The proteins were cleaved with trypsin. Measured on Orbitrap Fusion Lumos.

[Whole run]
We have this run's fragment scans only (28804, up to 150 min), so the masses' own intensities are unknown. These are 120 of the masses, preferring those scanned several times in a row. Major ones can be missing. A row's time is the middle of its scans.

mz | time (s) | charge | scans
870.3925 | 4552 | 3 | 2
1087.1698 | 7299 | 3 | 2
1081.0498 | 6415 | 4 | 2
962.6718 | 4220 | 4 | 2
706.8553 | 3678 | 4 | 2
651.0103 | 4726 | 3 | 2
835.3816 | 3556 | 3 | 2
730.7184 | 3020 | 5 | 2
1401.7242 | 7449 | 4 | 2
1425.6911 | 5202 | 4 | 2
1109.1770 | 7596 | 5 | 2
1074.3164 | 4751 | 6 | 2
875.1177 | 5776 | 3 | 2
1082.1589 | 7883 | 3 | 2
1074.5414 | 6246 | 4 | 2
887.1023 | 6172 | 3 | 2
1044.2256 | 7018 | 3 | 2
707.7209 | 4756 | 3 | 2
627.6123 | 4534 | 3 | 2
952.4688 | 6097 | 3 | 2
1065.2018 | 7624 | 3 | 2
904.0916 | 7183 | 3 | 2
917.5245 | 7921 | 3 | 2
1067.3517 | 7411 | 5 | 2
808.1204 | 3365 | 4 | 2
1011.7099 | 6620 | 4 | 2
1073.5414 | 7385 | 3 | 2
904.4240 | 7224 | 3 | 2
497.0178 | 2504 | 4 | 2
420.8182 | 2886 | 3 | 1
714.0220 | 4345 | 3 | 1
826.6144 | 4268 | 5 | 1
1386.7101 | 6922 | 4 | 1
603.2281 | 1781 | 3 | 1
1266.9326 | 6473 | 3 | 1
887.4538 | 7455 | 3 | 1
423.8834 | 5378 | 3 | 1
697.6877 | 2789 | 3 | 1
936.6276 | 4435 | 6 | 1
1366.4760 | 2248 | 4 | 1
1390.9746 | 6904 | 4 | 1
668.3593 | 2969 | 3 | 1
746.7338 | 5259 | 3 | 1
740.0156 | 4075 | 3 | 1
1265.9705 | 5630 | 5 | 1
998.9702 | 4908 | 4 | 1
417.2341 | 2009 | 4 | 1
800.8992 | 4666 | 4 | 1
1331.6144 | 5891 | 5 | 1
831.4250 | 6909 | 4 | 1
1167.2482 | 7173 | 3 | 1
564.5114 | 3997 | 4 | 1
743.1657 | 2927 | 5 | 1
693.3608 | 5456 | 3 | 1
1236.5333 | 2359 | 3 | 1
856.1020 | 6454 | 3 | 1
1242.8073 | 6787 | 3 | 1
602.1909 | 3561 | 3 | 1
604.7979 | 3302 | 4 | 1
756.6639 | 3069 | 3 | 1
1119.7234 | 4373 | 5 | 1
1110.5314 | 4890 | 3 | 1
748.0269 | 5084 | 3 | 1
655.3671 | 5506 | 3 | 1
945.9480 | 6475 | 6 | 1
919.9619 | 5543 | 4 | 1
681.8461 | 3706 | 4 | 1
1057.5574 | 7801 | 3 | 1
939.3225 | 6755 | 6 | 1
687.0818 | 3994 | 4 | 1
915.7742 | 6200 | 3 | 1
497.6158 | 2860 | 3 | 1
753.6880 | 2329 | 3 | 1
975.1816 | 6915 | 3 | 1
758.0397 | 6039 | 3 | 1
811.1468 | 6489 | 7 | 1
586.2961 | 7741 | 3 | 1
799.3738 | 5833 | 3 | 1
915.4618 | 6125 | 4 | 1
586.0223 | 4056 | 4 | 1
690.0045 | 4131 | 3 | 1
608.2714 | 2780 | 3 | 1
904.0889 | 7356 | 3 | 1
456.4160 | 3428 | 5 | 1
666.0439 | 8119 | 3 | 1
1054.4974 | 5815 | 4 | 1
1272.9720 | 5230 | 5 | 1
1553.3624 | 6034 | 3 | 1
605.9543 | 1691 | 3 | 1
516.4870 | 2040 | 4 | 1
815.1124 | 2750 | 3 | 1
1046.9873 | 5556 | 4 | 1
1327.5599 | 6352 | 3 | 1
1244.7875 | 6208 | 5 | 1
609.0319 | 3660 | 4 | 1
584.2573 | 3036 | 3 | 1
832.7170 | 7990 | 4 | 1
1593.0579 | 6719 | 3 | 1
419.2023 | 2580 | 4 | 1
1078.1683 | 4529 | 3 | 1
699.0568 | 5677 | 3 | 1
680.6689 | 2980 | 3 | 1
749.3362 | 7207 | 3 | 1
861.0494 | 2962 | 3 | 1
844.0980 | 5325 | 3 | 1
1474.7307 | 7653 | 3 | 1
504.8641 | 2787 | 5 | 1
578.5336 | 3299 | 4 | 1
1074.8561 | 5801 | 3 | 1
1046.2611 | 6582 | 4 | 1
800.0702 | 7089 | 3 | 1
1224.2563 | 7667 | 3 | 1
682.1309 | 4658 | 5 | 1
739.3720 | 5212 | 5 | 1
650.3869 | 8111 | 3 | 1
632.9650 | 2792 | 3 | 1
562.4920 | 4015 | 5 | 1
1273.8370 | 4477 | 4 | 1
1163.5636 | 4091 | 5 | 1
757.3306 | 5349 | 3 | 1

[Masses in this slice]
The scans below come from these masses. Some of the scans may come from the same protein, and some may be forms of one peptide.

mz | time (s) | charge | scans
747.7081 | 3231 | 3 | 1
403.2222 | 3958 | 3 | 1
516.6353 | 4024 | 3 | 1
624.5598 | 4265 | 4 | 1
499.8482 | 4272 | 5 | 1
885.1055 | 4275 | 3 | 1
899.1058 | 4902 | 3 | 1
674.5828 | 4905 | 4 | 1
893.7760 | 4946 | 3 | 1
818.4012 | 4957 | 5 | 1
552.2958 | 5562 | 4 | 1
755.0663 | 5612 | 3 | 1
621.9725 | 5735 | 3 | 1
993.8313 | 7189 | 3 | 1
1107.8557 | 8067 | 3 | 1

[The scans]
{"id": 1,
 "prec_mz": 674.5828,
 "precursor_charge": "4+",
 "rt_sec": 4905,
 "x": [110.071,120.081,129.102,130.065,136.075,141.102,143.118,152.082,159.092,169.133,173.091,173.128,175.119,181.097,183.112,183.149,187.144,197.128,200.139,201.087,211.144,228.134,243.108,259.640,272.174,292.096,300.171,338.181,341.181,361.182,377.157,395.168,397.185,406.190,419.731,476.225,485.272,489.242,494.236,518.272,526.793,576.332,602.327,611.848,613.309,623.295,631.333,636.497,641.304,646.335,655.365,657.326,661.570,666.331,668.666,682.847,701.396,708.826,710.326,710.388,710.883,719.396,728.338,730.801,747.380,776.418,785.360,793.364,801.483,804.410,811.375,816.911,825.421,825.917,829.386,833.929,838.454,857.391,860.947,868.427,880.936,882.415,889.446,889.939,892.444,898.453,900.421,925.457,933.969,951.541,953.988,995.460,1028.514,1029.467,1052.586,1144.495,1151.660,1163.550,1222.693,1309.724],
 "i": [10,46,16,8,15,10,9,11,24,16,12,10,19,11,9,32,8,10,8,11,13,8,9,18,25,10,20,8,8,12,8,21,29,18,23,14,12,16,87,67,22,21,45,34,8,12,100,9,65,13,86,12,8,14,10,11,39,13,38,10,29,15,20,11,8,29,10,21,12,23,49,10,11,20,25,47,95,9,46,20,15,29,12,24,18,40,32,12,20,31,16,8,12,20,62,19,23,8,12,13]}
Interpretation: [Acetyl]-HSQVFSTAEDNQSAVTIHVLQGER (40%); another sequence or form (60%)
Assigned peaks: imm H 110.071, imm F 120.081, a_1 152.082, internal TA 173.091, y_1 175.119, y_3²⁺ 181.097, internal QV-CO 200.139, internal AE 201.087, internal QV 228.134, internal NQ 243.108, y_3 361.182, b_3-H2O 377.157, b_3 395.168, b_7-H2O²⁺ 406.190, y_7²⁺ 419.731, b_4-H2O 476.225, y_4 489.242, b_4 494.236, y_9²⁺ 526.793, y_10²⁺ 576.332, y_5 602.327, y_11²⁺ 611.848, a_5 613.309, b_5-H2O 623.295, b_5 641.304, y_12²⁺ 655.365, y_6 701.396, b_6-H2O 710.326, y_13-H2O²⁺ 710.388, y_13-NH3²⁺ 710.883, y_13²⁺ 719.396, b_6 728.338, y_14²⁺ 776.418, b_7-H2O 811.375, y_15-NH3²⁺ 825.421, y_15-NH3²⁺+i 825.917, b_7 829.386, y_15²⁺ 833.929, y_7 838.454, b_8-H2O 882.415, y_16-H2O²⁺ 889.446, y_16-NH3²⁺ 889.939, y_16²⁺ 898.453, b_8 900.421, y_17-NH3²⁺ 925.457, y_17²⁺ 933.969, y_8 951.541, b_9 1029.467, y_9 1052.586, b_10 1144.495, y_10 1151.660, y_11 1222.693, y_12 1309.724

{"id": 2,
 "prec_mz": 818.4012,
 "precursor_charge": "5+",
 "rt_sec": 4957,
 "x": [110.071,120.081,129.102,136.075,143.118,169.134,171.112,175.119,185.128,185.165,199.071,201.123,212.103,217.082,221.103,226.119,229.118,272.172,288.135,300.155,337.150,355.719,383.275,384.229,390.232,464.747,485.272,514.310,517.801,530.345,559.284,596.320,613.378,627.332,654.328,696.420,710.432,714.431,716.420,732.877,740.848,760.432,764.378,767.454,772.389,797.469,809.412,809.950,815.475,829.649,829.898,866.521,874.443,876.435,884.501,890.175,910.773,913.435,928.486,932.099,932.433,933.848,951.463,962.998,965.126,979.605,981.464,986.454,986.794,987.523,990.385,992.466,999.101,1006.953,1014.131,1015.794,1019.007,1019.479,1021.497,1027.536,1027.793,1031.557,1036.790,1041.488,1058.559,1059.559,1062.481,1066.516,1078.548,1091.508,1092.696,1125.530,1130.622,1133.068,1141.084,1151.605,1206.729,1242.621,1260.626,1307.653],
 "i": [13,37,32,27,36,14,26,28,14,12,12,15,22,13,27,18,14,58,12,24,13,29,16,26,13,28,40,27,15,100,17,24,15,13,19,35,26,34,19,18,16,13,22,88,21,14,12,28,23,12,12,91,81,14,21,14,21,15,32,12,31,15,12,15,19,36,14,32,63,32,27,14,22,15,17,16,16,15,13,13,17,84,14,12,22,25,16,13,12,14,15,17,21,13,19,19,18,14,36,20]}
Interpretation: RIIFPSTSEVYGM[Oxidation]C[Carbamidomethyl]SDKYFDEDHSNLIVGPVNKPR via the M+1 peak (98%)
Assigned peaks: imm H 110.071, imm F 120.081, imm Y 136.075, y_1 175.119, internal SE-H2O 199.071, internal EV-CO 201.123, internal SE 217.082, internal EV 229.118, y_2 272.172, y_6²⁺ 355.719, b_3 383.275, y_7²⁺ 384.229, y_4 514.310, b_4 530.345, y_5 613.378, b_6-H2O 696.420, y_6 710.432, b_6 714.431, y_7 767.454, b_7-H2O 797.469, b_7 815.475, y_8 866.521, b_8-H2O 884.501, y_24³⁺ 932.099, y_24³⁺+i 932.433, y_9 979.605, y_25³⁺ 986.454, y_25³⁺+i 986.794, b_25³⁺ 999.101, y_26³⁺ 1019.479, b_9 1031.557, b_26³⁺ 1036.790, y_28³⁺ 1091.508, y_10 1092.696, b_10 1130.622, y_11 1206.729

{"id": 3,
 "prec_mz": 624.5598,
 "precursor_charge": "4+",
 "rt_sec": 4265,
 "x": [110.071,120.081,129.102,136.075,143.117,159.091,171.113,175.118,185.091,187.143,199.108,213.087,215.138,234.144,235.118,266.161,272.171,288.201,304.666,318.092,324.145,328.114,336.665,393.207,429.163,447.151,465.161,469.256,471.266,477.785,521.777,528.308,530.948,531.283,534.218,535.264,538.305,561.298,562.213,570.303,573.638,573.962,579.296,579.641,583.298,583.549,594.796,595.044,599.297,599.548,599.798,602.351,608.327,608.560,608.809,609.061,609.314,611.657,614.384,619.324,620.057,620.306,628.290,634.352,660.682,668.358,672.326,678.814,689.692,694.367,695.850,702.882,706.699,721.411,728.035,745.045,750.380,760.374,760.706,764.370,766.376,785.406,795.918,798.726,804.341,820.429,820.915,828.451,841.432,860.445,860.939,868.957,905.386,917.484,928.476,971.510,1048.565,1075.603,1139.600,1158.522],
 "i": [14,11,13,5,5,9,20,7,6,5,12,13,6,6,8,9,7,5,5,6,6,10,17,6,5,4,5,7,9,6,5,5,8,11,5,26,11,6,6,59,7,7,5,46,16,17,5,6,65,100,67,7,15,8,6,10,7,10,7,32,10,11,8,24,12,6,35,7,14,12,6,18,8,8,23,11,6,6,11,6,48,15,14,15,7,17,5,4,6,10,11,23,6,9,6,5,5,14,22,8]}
Interpretation: TPDDSFLEWHKPASVLHNM[Oxidation]VR (99%)
Assigned peaks: imm H 110.071, imm F 120.081, imm W 159.091, a_2 171.113, y_1 175.118, b_2 199.108, y_5-CH4SO²⁺ 304.666, internal DDS 318.092, internal PDD 328.114, y_5²⁺ 336.665, y_6²⁺ 393.207, b_4 429.163, internal DDSF 465.161, y_4-CH4SO 471.266, y_9²⁺ 521.777, y_13³⁺ 530.948, y_13³⁺+i 531.283, y_4 535.264, y_10-CH4SO²⁺ 538.305, y_10-H2O²⁺ 561.298, internal PDDSF 562.213, y_10²⁺ 570.303, y_14³⁺ 573.962, y_20⁴⁺ 599.297, y_20⁴⁺+i 599.548, y_20⁴⁺+2i 599.798, y_11-CH4SO²⁺ 602.351, y_5-CH4SO 608.327, precursor-CH4SO⁴⁺ 608.560, precursor-CH4SO⁴⁺+i 608.809, precursor-CH4SO⁴⁺+2i 609.061, precursor-CH4SO⁴⁺+3i 609.314, y_15³⁺ 611.657, precursor-H2O⁴⁺ 620.057, precursor-NH3⁴⁺ 620.306, y_11²⁺ 634.352, y_16³⁺ 660.682, y_5 672.326, b_11²⁺ 678.814, y_17³⁺ 689.692, y_12-NH3²⁺ 694.367, y_12²⁺ 702.882, y_6-CH4SO 721.411, y_18³⁺ 728.035, y_19³⁺ 766.376, y_6 785.406, y_13²⁺ 795.918, y_20³⁺ 798.726, y_14²⁺ 860.445, y_14²⁺+i 860.939, b_8 905.386, y_8 971.510, y_10-CH4SO 1075.603, y_10 1139.600

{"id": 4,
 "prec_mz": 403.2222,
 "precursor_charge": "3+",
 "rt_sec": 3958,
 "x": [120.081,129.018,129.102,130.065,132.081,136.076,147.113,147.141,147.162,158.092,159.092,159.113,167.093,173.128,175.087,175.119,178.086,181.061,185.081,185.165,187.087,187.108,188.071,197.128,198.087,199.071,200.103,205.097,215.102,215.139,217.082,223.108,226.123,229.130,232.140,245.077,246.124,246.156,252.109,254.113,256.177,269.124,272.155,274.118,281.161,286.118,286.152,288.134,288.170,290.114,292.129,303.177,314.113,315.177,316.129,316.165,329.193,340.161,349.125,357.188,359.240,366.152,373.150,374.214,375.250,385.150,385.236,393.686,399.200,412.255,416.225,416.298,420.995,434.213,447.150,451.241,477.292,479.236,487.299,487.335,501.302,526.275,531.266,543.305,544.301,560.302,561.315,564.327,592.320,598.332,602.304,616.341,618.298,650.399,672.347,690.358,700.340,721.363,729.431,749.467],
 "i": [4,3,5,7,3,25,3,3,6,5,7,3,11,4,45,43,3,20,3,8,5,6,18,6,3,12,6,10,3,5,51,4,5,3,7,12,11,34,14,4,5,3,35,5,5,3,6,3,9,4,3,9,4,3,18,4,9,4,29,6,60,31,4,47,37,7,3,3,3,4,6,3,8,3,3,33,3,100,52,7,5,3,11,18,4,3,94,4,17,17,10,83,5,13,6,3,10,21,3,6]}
Interpretation: H[Carbamidomethyl]GNILEIAQR (40%); [Carbamidomethyl]-HGNILEIAQR (30%); another sequence or form (30%)
Assigned peaks (first sequence): y_1-NH3 158.092, a_1 167.093, y_1 175.119, b_2 252.109, y_2-NH3 286.152, y_2 303.177, b_3-NH3 349.125, y_3-NH3 357.188, b_3 366.152, y_3 374.214, a_4 451.241, b_4 479.236, y_4 487.299, a_5 564.327, b_5 592.320, y_5-H2O 598.332, y_5 616.341, b_6 721.363, y_6 729.431

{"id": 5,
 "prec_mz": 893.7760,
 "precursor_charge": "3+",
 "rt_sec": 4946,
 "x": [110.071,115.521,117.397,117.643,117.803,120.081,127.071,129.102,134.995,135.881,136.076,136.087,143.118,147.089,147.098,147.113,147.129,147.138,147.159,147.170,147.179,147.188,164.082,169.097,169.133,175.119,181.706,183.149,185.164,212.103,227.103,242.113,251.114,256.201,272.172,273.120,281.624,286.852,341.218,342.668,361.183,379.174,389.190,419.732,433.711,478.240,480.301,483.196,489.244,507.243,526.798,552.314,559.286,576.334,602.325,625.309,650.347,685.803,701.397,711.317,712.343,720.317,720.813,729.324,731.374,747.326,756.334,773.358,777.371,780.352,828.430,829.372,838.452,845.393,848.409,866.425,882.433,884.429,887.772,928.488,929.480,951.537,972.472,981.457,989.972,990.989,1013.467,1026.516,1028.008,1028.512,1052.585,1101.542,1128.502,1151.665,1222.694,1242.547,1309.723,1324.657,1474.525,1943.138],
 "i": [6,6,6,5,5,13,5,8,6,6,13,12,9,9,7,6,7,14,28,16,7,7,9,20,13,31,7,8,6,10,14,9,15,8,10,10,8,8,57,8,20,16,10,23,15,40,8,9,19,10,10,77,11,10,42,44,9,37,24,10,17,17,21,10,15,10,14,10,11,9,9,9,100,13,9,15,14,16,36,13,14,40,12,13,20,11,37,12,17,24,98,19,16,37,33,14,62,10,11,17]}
Interpretation: [Delta:H(2)C(2)]-HSQVFSTAEDNQSAVTIHVLQGER (55%); another sequence or form (45%)
Assigned peaks: imm H 110.071, imm F 120.081, a_1 136.087, b_1 164.082, y_1 175.119, b_2 251.114, internal VLQ 341.218, y_3 361.183, b_3 379.174, y_7²⁺ 419.732, b_8-H2O²⁺ 433.711, b_4 478.240, y_4 489.244, b_9²⁺ 507.243, y_9²⁺ 526.798, y_10²⁺ 576.334, y_5 602.325, b_5 625.309, b_12²⁺ 685.803, y_6 701.397, b_6 712.343, b_13-H2O²⁺ 720.317, b_13-NH3²⁺ 720.813, b_13²⁺ 729.324, b_14-NH3²⁺ 756.334, y_7 838.452, b_8-H2O 866.425, b_8 884.429, precursor-H2O³⁺ 887.772, y_8 951.537, b_18-NH3²⁺ 981.457, b_18²⁺ 989.972, b_9 1013.467, y_19²⁺ 1028.008, y_19²⁺+i 1028.512, y_9 1052.585, y_20²⁺ 1101.542, b_10 1128.502, y_10 1151.665, y_11 1222.694, b_11 1242.547, y_12 1309.723

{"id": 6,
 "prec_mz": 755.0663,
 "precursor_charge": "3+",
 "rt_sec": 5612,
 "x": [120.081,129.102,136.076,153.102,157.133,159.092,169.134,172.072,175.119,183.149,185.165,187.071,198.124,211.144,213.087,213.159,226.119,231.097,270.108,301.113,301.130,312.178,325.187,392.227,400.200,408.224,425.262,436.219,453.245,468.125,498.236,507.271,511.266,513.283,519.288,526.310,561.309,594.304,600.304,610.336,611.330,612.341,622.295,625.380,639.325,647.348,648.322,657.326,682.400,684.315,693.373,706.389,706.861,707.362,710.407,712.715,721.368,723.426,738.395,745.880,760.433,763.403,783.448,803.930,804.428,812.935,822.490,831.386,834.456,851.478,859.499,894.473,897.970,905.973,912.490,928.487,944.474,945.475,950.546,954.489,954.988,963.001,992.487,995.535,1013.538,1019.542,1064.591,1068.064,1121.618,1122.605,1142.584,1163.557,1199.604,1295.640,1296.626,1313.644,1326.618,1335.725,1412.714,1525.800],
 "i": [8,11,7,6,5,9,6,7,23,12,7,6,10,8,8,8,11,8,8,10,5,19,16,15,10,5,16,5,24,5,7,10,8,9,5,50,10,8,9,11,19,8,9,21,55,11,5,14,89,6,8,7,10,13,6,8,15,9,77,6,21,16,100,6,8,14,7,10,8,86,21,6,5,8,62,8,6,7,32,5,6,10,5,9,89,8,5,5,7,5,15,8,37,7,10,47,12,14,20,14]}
Interpretation: [Carbamidomethyl]-APLNWVLVNGETETGVTLHR (50%); another sequence or form (50%)
Assigned peaks: imm W 159.092, internal NG 172.072, y_1 175.119, internal PL-CO 183.149, internal VL-CO 185.165, internal GE 187.071, a_2 198.124, internal PL 211.144, internal ET-H2O 213.087, internal VL 213.159, b_2 226.119, internal ET 231.097, internal NGE 301.113, internal NW 301.130, y_2 312.178, internal PLN 325.187, y_7²⁺ 392.227, internal NWV 400.200, y_3 425.262, b_4-NH3 436.219, b_4 453.245, y_9²⁺ 507.271, internal PLNW 511.266, internal LNWV 513.283, y_4 526.310, y_11²⁺ 600.304, internal PLNWV 610.336, a_5 611.330, b_5-NH3 622.295, y_5 625.380, b_5 639.325, y_12-H2O²⁺ 648.322, y_12²⁺ 657.326, y_6 682.400, y_13²⁺ 706.861, y_13²⁺+i 707.362, b_6-NH3 721.368, b_6 738.395, y_14²⁺ 763.403, y_7 783.448, y_15-H2O²⁺ 803.930, y_15-NH3²⁺ 804.428, y_15²⁺ 812.935, b_7-NH3 834.456, b_7 851.478, y_8-H2O 894.473, y_16²⁺ 905.973, y_8 912.490, b_8 950.546, y_17-NH3²⁺ 954.489, y_17-NH3²⁺+i 954.988, y_17²⁺ 963.001, y_9-H2O 995.535, y_9 1013.538, y_18²⁺ 1019.542, b_9 1064.591, y_19²⁺ 1068.064, b_10 1121.618, y_10 1142.584, y_11 1199.604, y_12-H2O 1295.640, y_12-NH3 1296.626, y_12 1313.644, y_13 1412.714, y_14 1525.800

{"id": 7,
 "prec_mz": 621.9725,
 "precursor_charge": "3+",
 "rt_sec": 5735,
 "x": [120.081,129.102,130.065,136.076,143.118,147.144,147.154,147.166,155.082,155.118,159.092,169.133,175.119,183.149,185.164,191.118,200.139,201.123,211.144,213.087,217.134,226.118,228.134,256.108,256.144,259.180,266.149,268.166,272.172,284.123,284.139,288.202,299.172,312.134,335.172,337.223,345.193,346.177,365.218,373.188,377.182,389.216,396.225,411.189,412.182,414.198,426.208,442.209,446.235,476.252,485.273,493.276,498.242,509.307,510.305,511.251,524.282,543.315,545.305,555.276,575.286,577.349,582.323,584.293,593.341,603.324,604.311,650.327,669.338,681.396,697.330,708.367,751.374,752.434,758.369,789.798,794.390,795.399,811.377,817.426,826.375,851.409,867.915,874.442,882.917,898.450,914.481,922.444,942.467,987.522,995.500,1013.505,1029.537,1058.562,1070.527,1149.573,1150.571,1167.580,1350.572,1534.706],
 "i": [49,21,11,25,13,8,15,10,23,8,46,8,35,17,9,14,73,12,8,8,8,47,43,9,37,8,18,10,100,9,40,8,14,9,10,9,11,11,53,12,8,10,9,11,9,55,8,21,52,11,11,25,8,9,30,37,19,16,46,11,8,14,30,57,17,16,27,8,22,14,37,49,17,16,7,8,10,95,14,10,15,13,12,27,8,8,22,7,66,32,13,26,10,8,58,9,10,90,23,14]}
Interpretation: [Carbamidomethyl]-AVADPWPGAFSYVGNQK (70%); another sequence or form (30%)
Assigned peaks: imm F 120.081, y_1-H2O 129.102, imm Y 136.076, internal PG 155.082, imm W 159.092, a_2 200.139, internal DP 213.087, internal PGA 226.118, b_2 228.134, internal PW-CO 256.144, internal ADP 284.123, internal PW 284.139, b_3 299.172, y_6-NH3²⁺ 346.177, internal PGAF 373.188, y_3 389.216, b_4 414.198, y_4 446.235, b_5 511.251, y_5 545.305, y_11-H2O²⁺ 575.286, y_11²⁺ 584.293, a_6 669.338, b_6 697.330, y_6 708.367, b_7 794.390, y_7 795.399, b_8 851.409, b_9 922.444, y_8 942.467, y_9-H2O 995.500, y_9 1013.505, y_10 1070.527, y_11-H2O 1149.573, y_11-H2O+i 1150.571, y_11 1167.580

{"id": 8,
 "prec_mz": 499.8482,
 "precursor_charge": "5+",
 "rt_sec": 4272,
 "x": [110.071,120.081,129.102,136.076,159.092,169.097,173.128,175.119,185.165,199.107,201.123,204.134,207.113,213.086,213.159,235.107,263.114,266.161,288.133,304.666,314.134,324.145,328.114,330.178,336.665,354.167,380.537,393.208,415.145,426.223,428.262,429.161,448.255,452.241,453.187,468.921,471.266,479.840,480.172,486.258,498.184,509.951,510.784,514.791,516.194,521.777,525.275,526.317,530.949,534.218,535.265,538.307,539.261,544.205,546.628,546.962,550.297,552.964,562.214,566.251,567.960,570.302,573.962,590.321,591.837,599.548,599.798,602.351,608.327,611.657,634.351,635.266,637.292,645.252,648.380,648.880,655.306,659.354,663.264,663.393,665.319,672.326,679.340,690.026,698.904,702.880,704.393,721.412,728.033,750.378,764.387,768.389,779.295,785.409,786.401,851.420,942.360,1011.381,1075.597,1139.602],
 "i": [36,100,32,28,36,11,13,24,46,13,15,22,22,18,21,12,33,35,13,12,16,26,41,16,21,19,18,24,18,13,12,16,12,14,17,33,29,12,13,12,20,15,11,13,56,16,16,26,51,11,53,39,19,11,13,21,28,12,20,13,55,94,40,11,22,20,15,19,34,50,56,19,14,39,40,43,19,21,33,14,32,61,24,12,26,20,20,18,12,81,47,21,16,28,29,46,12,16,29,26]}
The same neutral mass as scan 3, at another charge and at about the same time. Recurring here: scan 3's y_10, y_10²⁺, y_11²⁺, y_12²⁺, y_13³⁺, y_14³⁺, y_15³⁺ and y_18³⁺.
Interpretation: TPDDSFLEWHKPASVLHNM[Oxidation]VR (99%)
Assigned peaks: imm H 110.071, imm F 120.081, imm W 159.092, internal PA 169.097, y_1 175.119, internal VL-CO 185.165, b_2 199.107, internal SF-CO 207.113, internal PD 213.086, internal VL 213.159, internal SF 235.107, internal HK 266.161, y_5-CH4SO²⁺ 304.666, b_3 314.134, internal WH 324.145, internal PDD 328.114, y_5²⁺ 336.665, y_10³⁺ 380.537, y_6²⁺ 393.208, internal PDDS 415.145, b_4 429.161, internal WHK 452.241, internal EWH 453.187, y_12³⁺ 468.921, y_4-CH4SO 471.266, y_8²⁺ 486.258, b_5-H2O 498.184, b_5 516.194, y_9²⁺ 521.777, y_13³⁺ 530.949, y_4 535.265, y_10-CH4SO²⁺ 538.307, internal PDDSF 562.214, y_10²⁺ 570.302, y_14³⁺ 573.962, y_11-CH4SO²⁺ 602.351, y_5-CH4SO 608.327, y_15³⁺ 611.657, y_11²⁺ 634.351, a_6 635.266, b_6-H2O 645.252, b_6 663.264, y_5 672.326, y_12²⁺ 702.880, y_6-CH4SO 721.412, y_18³⁺ 728.033, y_6-NH3 768.389, y_6 785.409, y_10-CH4SO 1075.597, y_10 1139.602

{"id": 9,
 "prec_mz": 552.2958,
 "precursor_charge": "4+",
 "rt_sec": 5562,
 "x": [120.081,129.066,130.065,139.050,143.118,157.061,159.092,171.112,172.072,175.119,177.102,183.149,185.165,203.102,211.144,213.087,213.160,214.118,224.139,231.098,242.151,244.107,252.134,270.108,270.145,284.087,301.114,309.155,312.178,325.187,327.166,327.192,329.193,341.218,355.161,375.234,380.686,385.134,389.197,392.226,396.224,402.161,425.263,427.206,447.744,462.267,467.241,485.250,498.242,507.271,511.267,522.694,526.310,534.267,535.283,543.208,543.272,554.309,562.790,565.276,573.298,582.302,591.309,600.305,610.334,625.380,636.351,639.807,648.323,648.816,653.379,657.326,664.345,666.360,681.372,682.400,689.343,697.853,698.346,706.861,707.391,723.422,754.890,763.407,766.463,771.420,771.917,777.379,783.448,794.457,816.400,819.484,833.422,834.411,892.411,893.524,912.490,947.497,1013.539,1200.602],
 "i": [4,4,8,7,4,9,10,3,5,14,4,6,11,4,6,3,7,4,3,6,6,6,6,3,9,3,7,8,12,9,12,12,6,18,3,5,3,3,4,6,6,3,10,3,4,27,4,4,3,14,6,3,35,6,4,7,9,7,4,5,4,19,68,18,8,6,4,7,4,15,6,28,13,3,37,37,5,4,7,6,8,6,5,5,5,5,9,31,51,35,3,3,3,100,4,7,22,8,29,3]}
Interpretation: APLNWVLVNGETETGVTLHR (99%)
Assigned peaks: imm W 159.092, internal NG 172.072, y_1 175.119, internal PL-CO 183.149, internal VL-CO 185.165, internal ET-CO 203.102, internal PL 211.144, internal ET-H2O 213.087, internal VL 213.160, internal VN 214.118, internal ET 231.098, internal NGE 301.114, y_2 312.178, internal PLN 325.187, y_7²⁺ 392.226, b_4 396.224, internal NGET 402.161, y_3 425.263, y_8-H2O²⁺ 447.744, y_9²⁺ 507.271, internal PLNW 511.267, y_4 526.310, a_5 554.309, y_10-H2O²⁺ 562.790, b_5-NH3 565.276, b_5 582.302, y_11²⁺ 600.305, internal PLNWV 610.334, y_5 625.380, y_12-H2O²⁺ 648.323, y_12-NH3²⁺ 648.816, a_6 653.379, y_12²⁺ 657.326, b_6-NH3 664.345, b_6 681.372, y_6 682.400, y_13-H2O²⁺ 697.853, y_13-NH3²⁺ 698.346, y_13²⁺ 706.861, internal PLNWVL 723.422, y_14-NH3²⁺ 754.890, y_14²⁺ 763.407, a_7 766.463, y_7 783.448, b_7 794.457, b_8 893.524, y_8 912.490, y_9 1013.539

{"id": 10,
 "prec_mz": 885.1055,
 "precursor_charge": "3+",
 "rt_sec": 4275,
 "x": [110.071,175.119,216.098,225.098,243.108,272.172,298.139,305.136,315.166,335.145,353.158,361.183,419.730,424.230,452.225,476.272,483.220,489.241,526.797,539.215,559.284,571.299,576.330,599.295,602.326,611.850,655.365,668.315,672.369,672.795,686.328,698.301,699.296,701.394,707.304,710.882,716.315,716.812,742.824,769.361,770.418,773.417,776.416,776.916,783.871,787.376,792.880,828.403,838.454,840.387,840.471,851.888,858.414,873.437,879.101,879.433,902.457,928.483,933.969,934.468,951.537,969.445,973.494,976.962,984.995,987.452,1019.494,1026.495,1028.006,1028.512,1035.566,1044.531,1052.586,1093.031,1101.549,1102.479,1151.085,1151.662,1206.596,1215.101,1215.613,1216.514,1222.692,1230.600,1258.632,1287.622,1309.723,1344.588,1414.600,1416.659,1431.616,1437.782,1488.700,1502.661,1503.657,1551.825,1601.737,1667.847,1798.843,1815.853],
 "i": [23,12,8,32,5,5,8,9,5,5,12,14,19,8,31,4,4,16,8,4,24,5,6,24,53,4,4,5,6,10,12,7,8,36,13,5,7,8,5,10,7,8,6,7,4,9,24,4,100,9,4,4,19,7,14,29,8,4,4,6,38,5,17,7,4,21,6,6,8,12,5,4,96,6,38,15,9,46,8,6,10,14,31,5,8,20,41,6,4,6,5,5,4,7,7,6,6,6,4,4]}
Interpretation: HSQVFSTAEDNQSAVTIHVLQGER (99%)
Assigned peaks: imm H 110.071, y_1 175.119, internal SQ 216.098, b_2 225.098, internal NQ 243.108, internal SQV 315.166, b_3-H2O 335.145, b_3 353.158, y_3 361.183, y_7²⁺ 419.730, a_4 424.230, b_4 452.225, y_8²⁺ 476.272, y_4 489.241, y_9²⁺ 526.797, a_5 571.299, y_10²⁺ 576.330, b_5 599.295, y_5 602.326, y_11²⁺ 611.850, y_12²⁺ 655.365, b_6-H2O 668.315, b_12²⁺ 672.795, b_6 686.328, y_6 701.394, b_13-H2O²⁺ 707.304, y_13-NH3²⁺ 710.882, b_13²⁺ 716.315, b_13²⁺+i 716.812, b_14-H2O²⁺ 742.824, b_7-H2O 769.361, y_14²⁺ 776.416, y_14²⁺+i 776.916, b_7 787.376, y_7 838.454, b_16²⁺ 851.888, b_8 858.414, precursor-H2O³⁺ 879.101, precursor-NH3³⁺ 879.433, y_17²⁺ 933.969, y_17²⁺+i 934.468, y_8 951.537, b_9-H2O 969.445, b_18²⁺ 976.962, b_9 987.452, y_19-NH3²⁺ 1019.494, b_19²⁺ 1026.495, y_19²⁺ 1028.006, y_19²⁺+i 1028.512, y_9-NH3 1035.566, y_9 1052.586, y_20-NH3²⁺ 1093.031, y_20²⁺ 1101.549, b_10 1102.479, y_21²⁺ 1151.085, y_10 1151.662, y_22-NH3²⁺ 1206.596, y_22²⁺ 1215.101, y_22²⁺+i 1215.613, b_11 1216.514, y_11 1222.692, y_23²⁺ 1258.632, y_12 1309.723, b_12 1344.588, b_13-NH3 1414.600, b_13 1431.616, y_13 1437.782, b_14 1502.661, b_14+i 1503.657, y_14 1551.825, b_17 1815.853

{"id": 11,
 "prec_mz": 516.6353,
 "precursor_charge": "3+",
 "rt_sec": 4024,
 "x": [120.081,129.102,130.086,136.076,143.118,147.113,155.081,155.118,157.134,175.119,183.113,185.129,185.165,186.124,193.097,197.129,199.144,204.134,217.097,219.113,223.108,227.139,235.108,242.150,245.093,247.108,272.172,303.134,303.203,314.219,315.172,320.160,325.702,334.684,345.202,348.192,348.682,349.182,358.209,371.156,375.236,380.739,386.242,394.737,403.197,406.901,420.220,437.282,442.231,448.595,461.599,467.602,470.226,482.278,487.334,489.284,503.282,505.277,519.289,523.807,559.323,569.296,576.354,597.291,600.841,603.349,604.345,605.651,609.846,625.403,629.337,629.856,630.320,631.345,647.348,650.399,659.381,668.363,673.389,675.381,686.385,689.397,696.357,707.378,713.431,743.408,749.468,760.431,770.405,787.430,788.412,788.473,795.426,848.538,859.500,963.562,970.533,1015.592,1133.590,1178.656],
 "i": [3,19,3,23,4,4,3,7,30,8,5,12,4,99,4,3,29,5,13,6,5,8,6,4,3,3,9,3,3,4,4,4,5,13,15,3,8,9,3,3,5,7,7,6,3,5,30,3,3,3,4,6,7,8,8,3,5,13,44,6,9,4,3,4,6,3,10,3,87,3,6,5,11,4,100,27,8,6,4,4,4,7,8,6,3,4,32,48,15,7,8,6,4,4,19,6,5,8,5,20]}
Interpretation: no reliable match

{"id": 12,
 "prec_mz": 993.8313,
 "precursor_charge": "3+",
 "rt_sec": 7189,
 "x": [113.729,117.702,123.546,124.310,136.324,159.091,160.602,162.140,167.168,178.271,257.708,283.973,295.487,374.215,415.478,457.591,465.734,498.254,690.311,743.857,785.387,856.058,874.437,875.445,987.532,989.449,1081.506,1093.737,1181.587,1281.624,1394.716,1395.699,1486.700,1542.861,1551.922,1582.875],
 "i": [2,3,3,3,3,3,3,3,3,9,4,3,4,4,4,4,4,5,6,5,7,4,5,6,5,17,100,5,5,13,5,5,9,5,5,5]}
Interpretation: KTAE[Dehydrated]DYLGEPVTEAVITVPAYFNDAQR (15%); KTAED[Dehydrated]YLGEPVTEAVITVPAYFNDAQR (15%); KT[Dehydrated]AEDYLGEPVTEAVITVPAYFNDAQR (10%); another sequence or form (60%)
Assigned peaks (first sequence): y_3 374.215, internal PVTEA 498.254, b_6 690.311, b_14²⁺ 743.857, b_7-H2O 785.387, b_9 989.449, y_9 1081.506, y_11 1281.624, y_12 1394.716, b_14 1486.700

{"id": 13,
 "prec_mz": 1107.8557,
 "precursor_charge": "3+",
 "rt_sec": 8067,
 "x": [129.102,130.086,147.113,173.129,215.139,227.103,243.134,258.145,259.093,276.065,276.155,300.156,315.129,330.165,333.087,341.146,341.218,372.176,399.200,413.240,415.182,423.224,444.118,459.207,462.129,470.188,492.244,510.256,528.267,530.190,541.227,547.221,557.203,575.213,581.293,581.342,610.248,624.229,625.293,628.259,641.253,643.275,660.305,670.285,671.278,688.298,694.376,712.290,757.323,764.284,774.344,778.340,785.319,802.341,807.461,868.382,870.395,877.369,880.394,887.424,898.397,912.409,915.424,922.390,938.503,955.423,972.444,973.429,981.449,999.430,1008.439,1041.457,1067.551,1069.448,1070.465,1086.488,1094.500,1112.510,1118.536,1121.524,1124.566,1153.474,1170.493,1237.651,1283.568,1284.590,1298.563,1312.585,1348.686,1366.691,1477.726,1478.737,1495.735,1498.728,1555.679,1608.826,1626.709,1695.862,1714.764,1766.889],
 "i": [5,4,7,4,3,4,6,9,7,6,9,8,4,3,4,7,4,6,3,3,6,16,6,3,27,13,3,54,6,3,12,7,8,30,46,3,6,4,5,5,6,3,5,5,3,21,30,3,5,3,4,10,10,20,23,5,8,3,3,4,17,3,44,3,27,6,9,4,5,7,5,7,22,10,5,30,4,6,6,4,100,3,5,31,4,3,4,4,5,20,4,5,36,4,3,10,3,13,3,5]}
Interpretation: C[Carbamidomethyl]DGEIINIGNPENEASIEELGEMLLASFEK (99%)
Assigned peaks: y_1-H2O 129.102, y_1-NH3 130.086, y_1 147.113, internal EI-CO 215.139, internal PE 227.103, internal EI 243.134, y_2-H2O 258.145, internal EE 259.093, b_2 276.065, y_2 276.155, internal GEI 300.156, internal NEA 315.129, internal SIE 330.165, b_3 333.087, internal NPE 341.146, internal IIN 341.218, internal IEE 372.176, internal NIGN 399.200, internal GEII 413.240, internal DGEI 415.182, y_3 423.224, b_4-H2O 444.118, internal SIEE 459.207, b_4 462.129, internal PENE 470.188, y_4-H2O 492.244, y_4 510.256, internal PENEA 541.227, a_5 547.221, b_5-H2O 557.203, b_5 575.213, y_5 581.293, internal PENEAS 628.259, a_6 660.305, b_6-H2O 670.285, b_6 688.298, y_6 694.376, a_7 774.344, b_7-NH3 785.319, b_7 802.341, y_7 807.461, a_8 887.424, b_8-NH3 898.397, b_8 915.424, y_8 938.503, b_9-NH3 955.423, b_9 972.444, y_9 1067.551, b_10 1086.488, y_20²⁺ 1118.536, y_10 1124.566, y_11 1237.651, a_12 1284.590, b_12 1312.585, y_12-H2O 1348.686, y_12 1366.691, y_13-H2O 1477.726, y_13-H2O+i 1478.737, y_13 1495.735, b_14 1555.679, y_14 1608.826, b_15 1626.709, y_15 1695.862, y_16 1766.889

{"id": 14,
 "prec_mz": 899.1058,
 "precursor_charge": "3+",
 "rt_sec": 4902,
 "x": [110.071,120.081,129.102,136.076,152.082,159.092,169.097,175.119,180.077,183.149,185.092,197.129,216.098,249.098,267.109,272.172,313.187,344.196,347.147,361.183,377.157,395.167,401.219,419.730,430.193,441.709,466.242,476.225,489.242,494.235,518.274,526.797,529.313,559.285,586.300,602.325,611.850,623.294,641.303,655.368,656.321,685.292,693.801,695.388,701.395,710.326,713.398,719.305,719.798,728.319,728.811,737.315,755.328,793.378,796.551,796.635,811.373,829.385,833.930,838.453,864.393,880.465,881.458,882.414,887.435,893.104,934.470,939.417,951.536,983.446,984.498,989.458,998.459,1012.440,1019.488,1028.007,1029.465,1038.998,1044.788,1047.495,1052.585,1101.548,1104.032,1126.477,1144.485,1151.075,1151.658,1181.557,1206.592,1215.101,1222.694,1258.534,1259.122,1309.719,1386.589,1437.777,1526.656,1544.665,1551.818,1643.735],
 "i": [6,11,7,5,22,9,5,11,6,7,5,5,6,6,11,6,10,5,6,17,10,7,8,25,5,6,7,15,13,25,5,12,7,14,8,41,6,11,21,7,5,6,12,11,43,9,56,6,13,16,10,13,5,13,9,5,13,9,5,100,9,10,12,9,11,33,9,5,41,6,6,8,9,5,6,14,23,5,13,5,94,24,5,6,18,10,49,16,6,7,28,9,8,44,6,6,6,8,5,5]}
Interpretation: [Acetyl]-HSQVFSTAEDNQSAVTIHVLQGER (40%); another sequence or form (60%)
Assigned peaks: imm H 110.071, imm F 120.081, a_1 152.082, y_1 175.119, b_1 180.077, internal SQ 216.098, b_2-H2O 249.098, b_2 267.109, y_3 361.183, b_3-H2O 377.157, b_3 395.167, y_7²⁺ 419.730, b_8-H2O²⁺ 441.709, a_4 466.242, b_4-H2O 476.225, y_4 489.242, b_4 494.235, y_9²⁺ 526.797, y_5 602.325, y_11²⁺ 611.850, b_5-H2O 623.294, b_5 641.303, y_12²⁺ 655.368, b_12-NH3²⁺ 685.292, b_12²⁺ 693.801, y_6 701.395, b_6-H2O 710.326, b_13-H2O²⁺ 728.319, b_13-NH3²⁺ 728.811, b_13²⁺ 737.315, b_7-H2O 811.373, b_7 829.385, y_15²⁺ 833.930, y_7 838.453, b_8-H2O 882.414, precursor-H2O³⁺ 893.104, y_8 951.536, y_18²⁺ 984.498, b_18-NH3²⁺ 989.458, b_9-NH3 1012.440, y_19-NH3²⁺ 1019.488, y_19²⁺ 1028.007, b_9 1029.465, b_19²⁺ 1047.495, y_9 1052.585, y_20²⁺ 1101.548, b_20²⁺ 1104.032, b_10-H2O 1126.477, b_10 1144.485, y_21²⁺ 1151.075, y_10 1151.658, y_22-NH3²⁺ 1206.592, y_22²⁺ 1215.101, y_11 1222.694, b_11 1258.534, y_12 1309.719, b_12 1386.589, y_13 1437.777, b_14-H2O 1526.656, b_14 1544.665, y_14 1551.818, b_15 1643.735

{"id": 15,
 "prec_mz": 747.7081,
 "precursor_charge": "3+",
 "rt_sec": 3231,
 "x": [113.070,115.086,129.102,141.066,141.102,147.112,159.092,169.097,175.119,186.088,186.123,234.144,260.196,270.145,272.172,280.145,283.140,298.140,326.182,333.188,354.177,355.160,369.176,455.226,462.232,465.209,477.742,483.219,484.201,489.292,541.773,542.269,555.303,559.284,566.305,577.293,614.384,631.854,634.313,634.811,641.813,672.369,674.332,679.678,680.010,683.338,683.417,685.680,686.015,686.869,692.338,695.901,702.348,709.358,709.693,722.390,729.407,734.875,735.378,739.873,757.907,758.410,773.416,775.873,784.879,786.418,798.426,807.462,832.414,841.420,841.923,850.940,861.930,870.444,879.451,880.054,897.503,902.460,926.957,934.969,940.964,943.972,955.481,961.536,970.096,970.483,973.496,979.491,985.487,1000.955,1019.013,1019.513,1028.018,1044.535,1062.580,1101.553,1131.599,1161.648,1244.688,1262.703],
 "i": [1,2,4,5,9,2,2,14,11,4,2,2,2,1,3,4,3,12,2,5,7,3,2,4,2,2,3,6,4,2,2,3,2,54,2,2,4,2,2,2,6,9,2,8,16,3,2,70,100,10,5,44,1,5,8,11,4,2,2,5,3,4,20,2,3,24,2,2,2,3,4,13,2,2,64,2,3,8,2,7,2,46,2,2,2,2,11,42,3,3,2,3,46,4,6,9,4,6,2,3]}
Interpretation: not identified

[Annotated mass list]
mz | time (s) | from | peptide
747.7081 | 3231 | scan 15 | unknown
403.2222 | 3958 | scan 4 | H[Carbamidomethyl]GNILEIAQR (only a guess)
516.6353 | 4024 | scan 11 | unknown
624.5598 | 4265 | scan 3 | TPDDSFLEWHKPASVLHNM[Oxidation]VR
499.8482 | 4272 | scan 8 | TPDDSFLEWHKPASVLHNM[Oxidation]VR
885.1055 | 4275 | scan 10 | HSQVFSTAEDNQSAVTIHVLQGER
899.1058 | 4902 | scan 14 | [Acetyl]-HSQVFSTAEDNQSAVTIHVLQGER (only a guess)
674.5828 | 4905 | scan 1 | [Acetyl]-HSQVFSTAEDNQSAVTIHVLQGER (only a guess)
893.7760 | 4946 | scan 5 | [Delta:H(2)C(2)]-HSQVFSTAEDNQSAVTIHVLQGER (uncertain)
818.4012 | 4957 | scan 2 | RIIFPSTSEVYGM[Oxidation]C[Carbamidomethyl]SDKYFDEDHSNLIVGPVNKPR via the M+1 peak
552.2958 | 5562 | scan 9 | APLNWVLVNGETETGVTLHR
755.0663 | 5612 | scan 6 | [Carbamidomethyl]-APLNWVLVNGETETGVTLHR (uncertain)
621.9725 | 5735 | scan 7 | [Carbamidomethyl]-AVADPWPGAFSYVGNQK (uncertain)
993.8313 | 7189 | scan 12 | KTAE[Dehydrated]DYLGEPVTEAVITVPAYFNDAQR (only a guess)
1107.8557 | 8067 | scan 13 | C[Carbamidomethyl]DGEIINIGNPENEASIEELGEMLLASFEK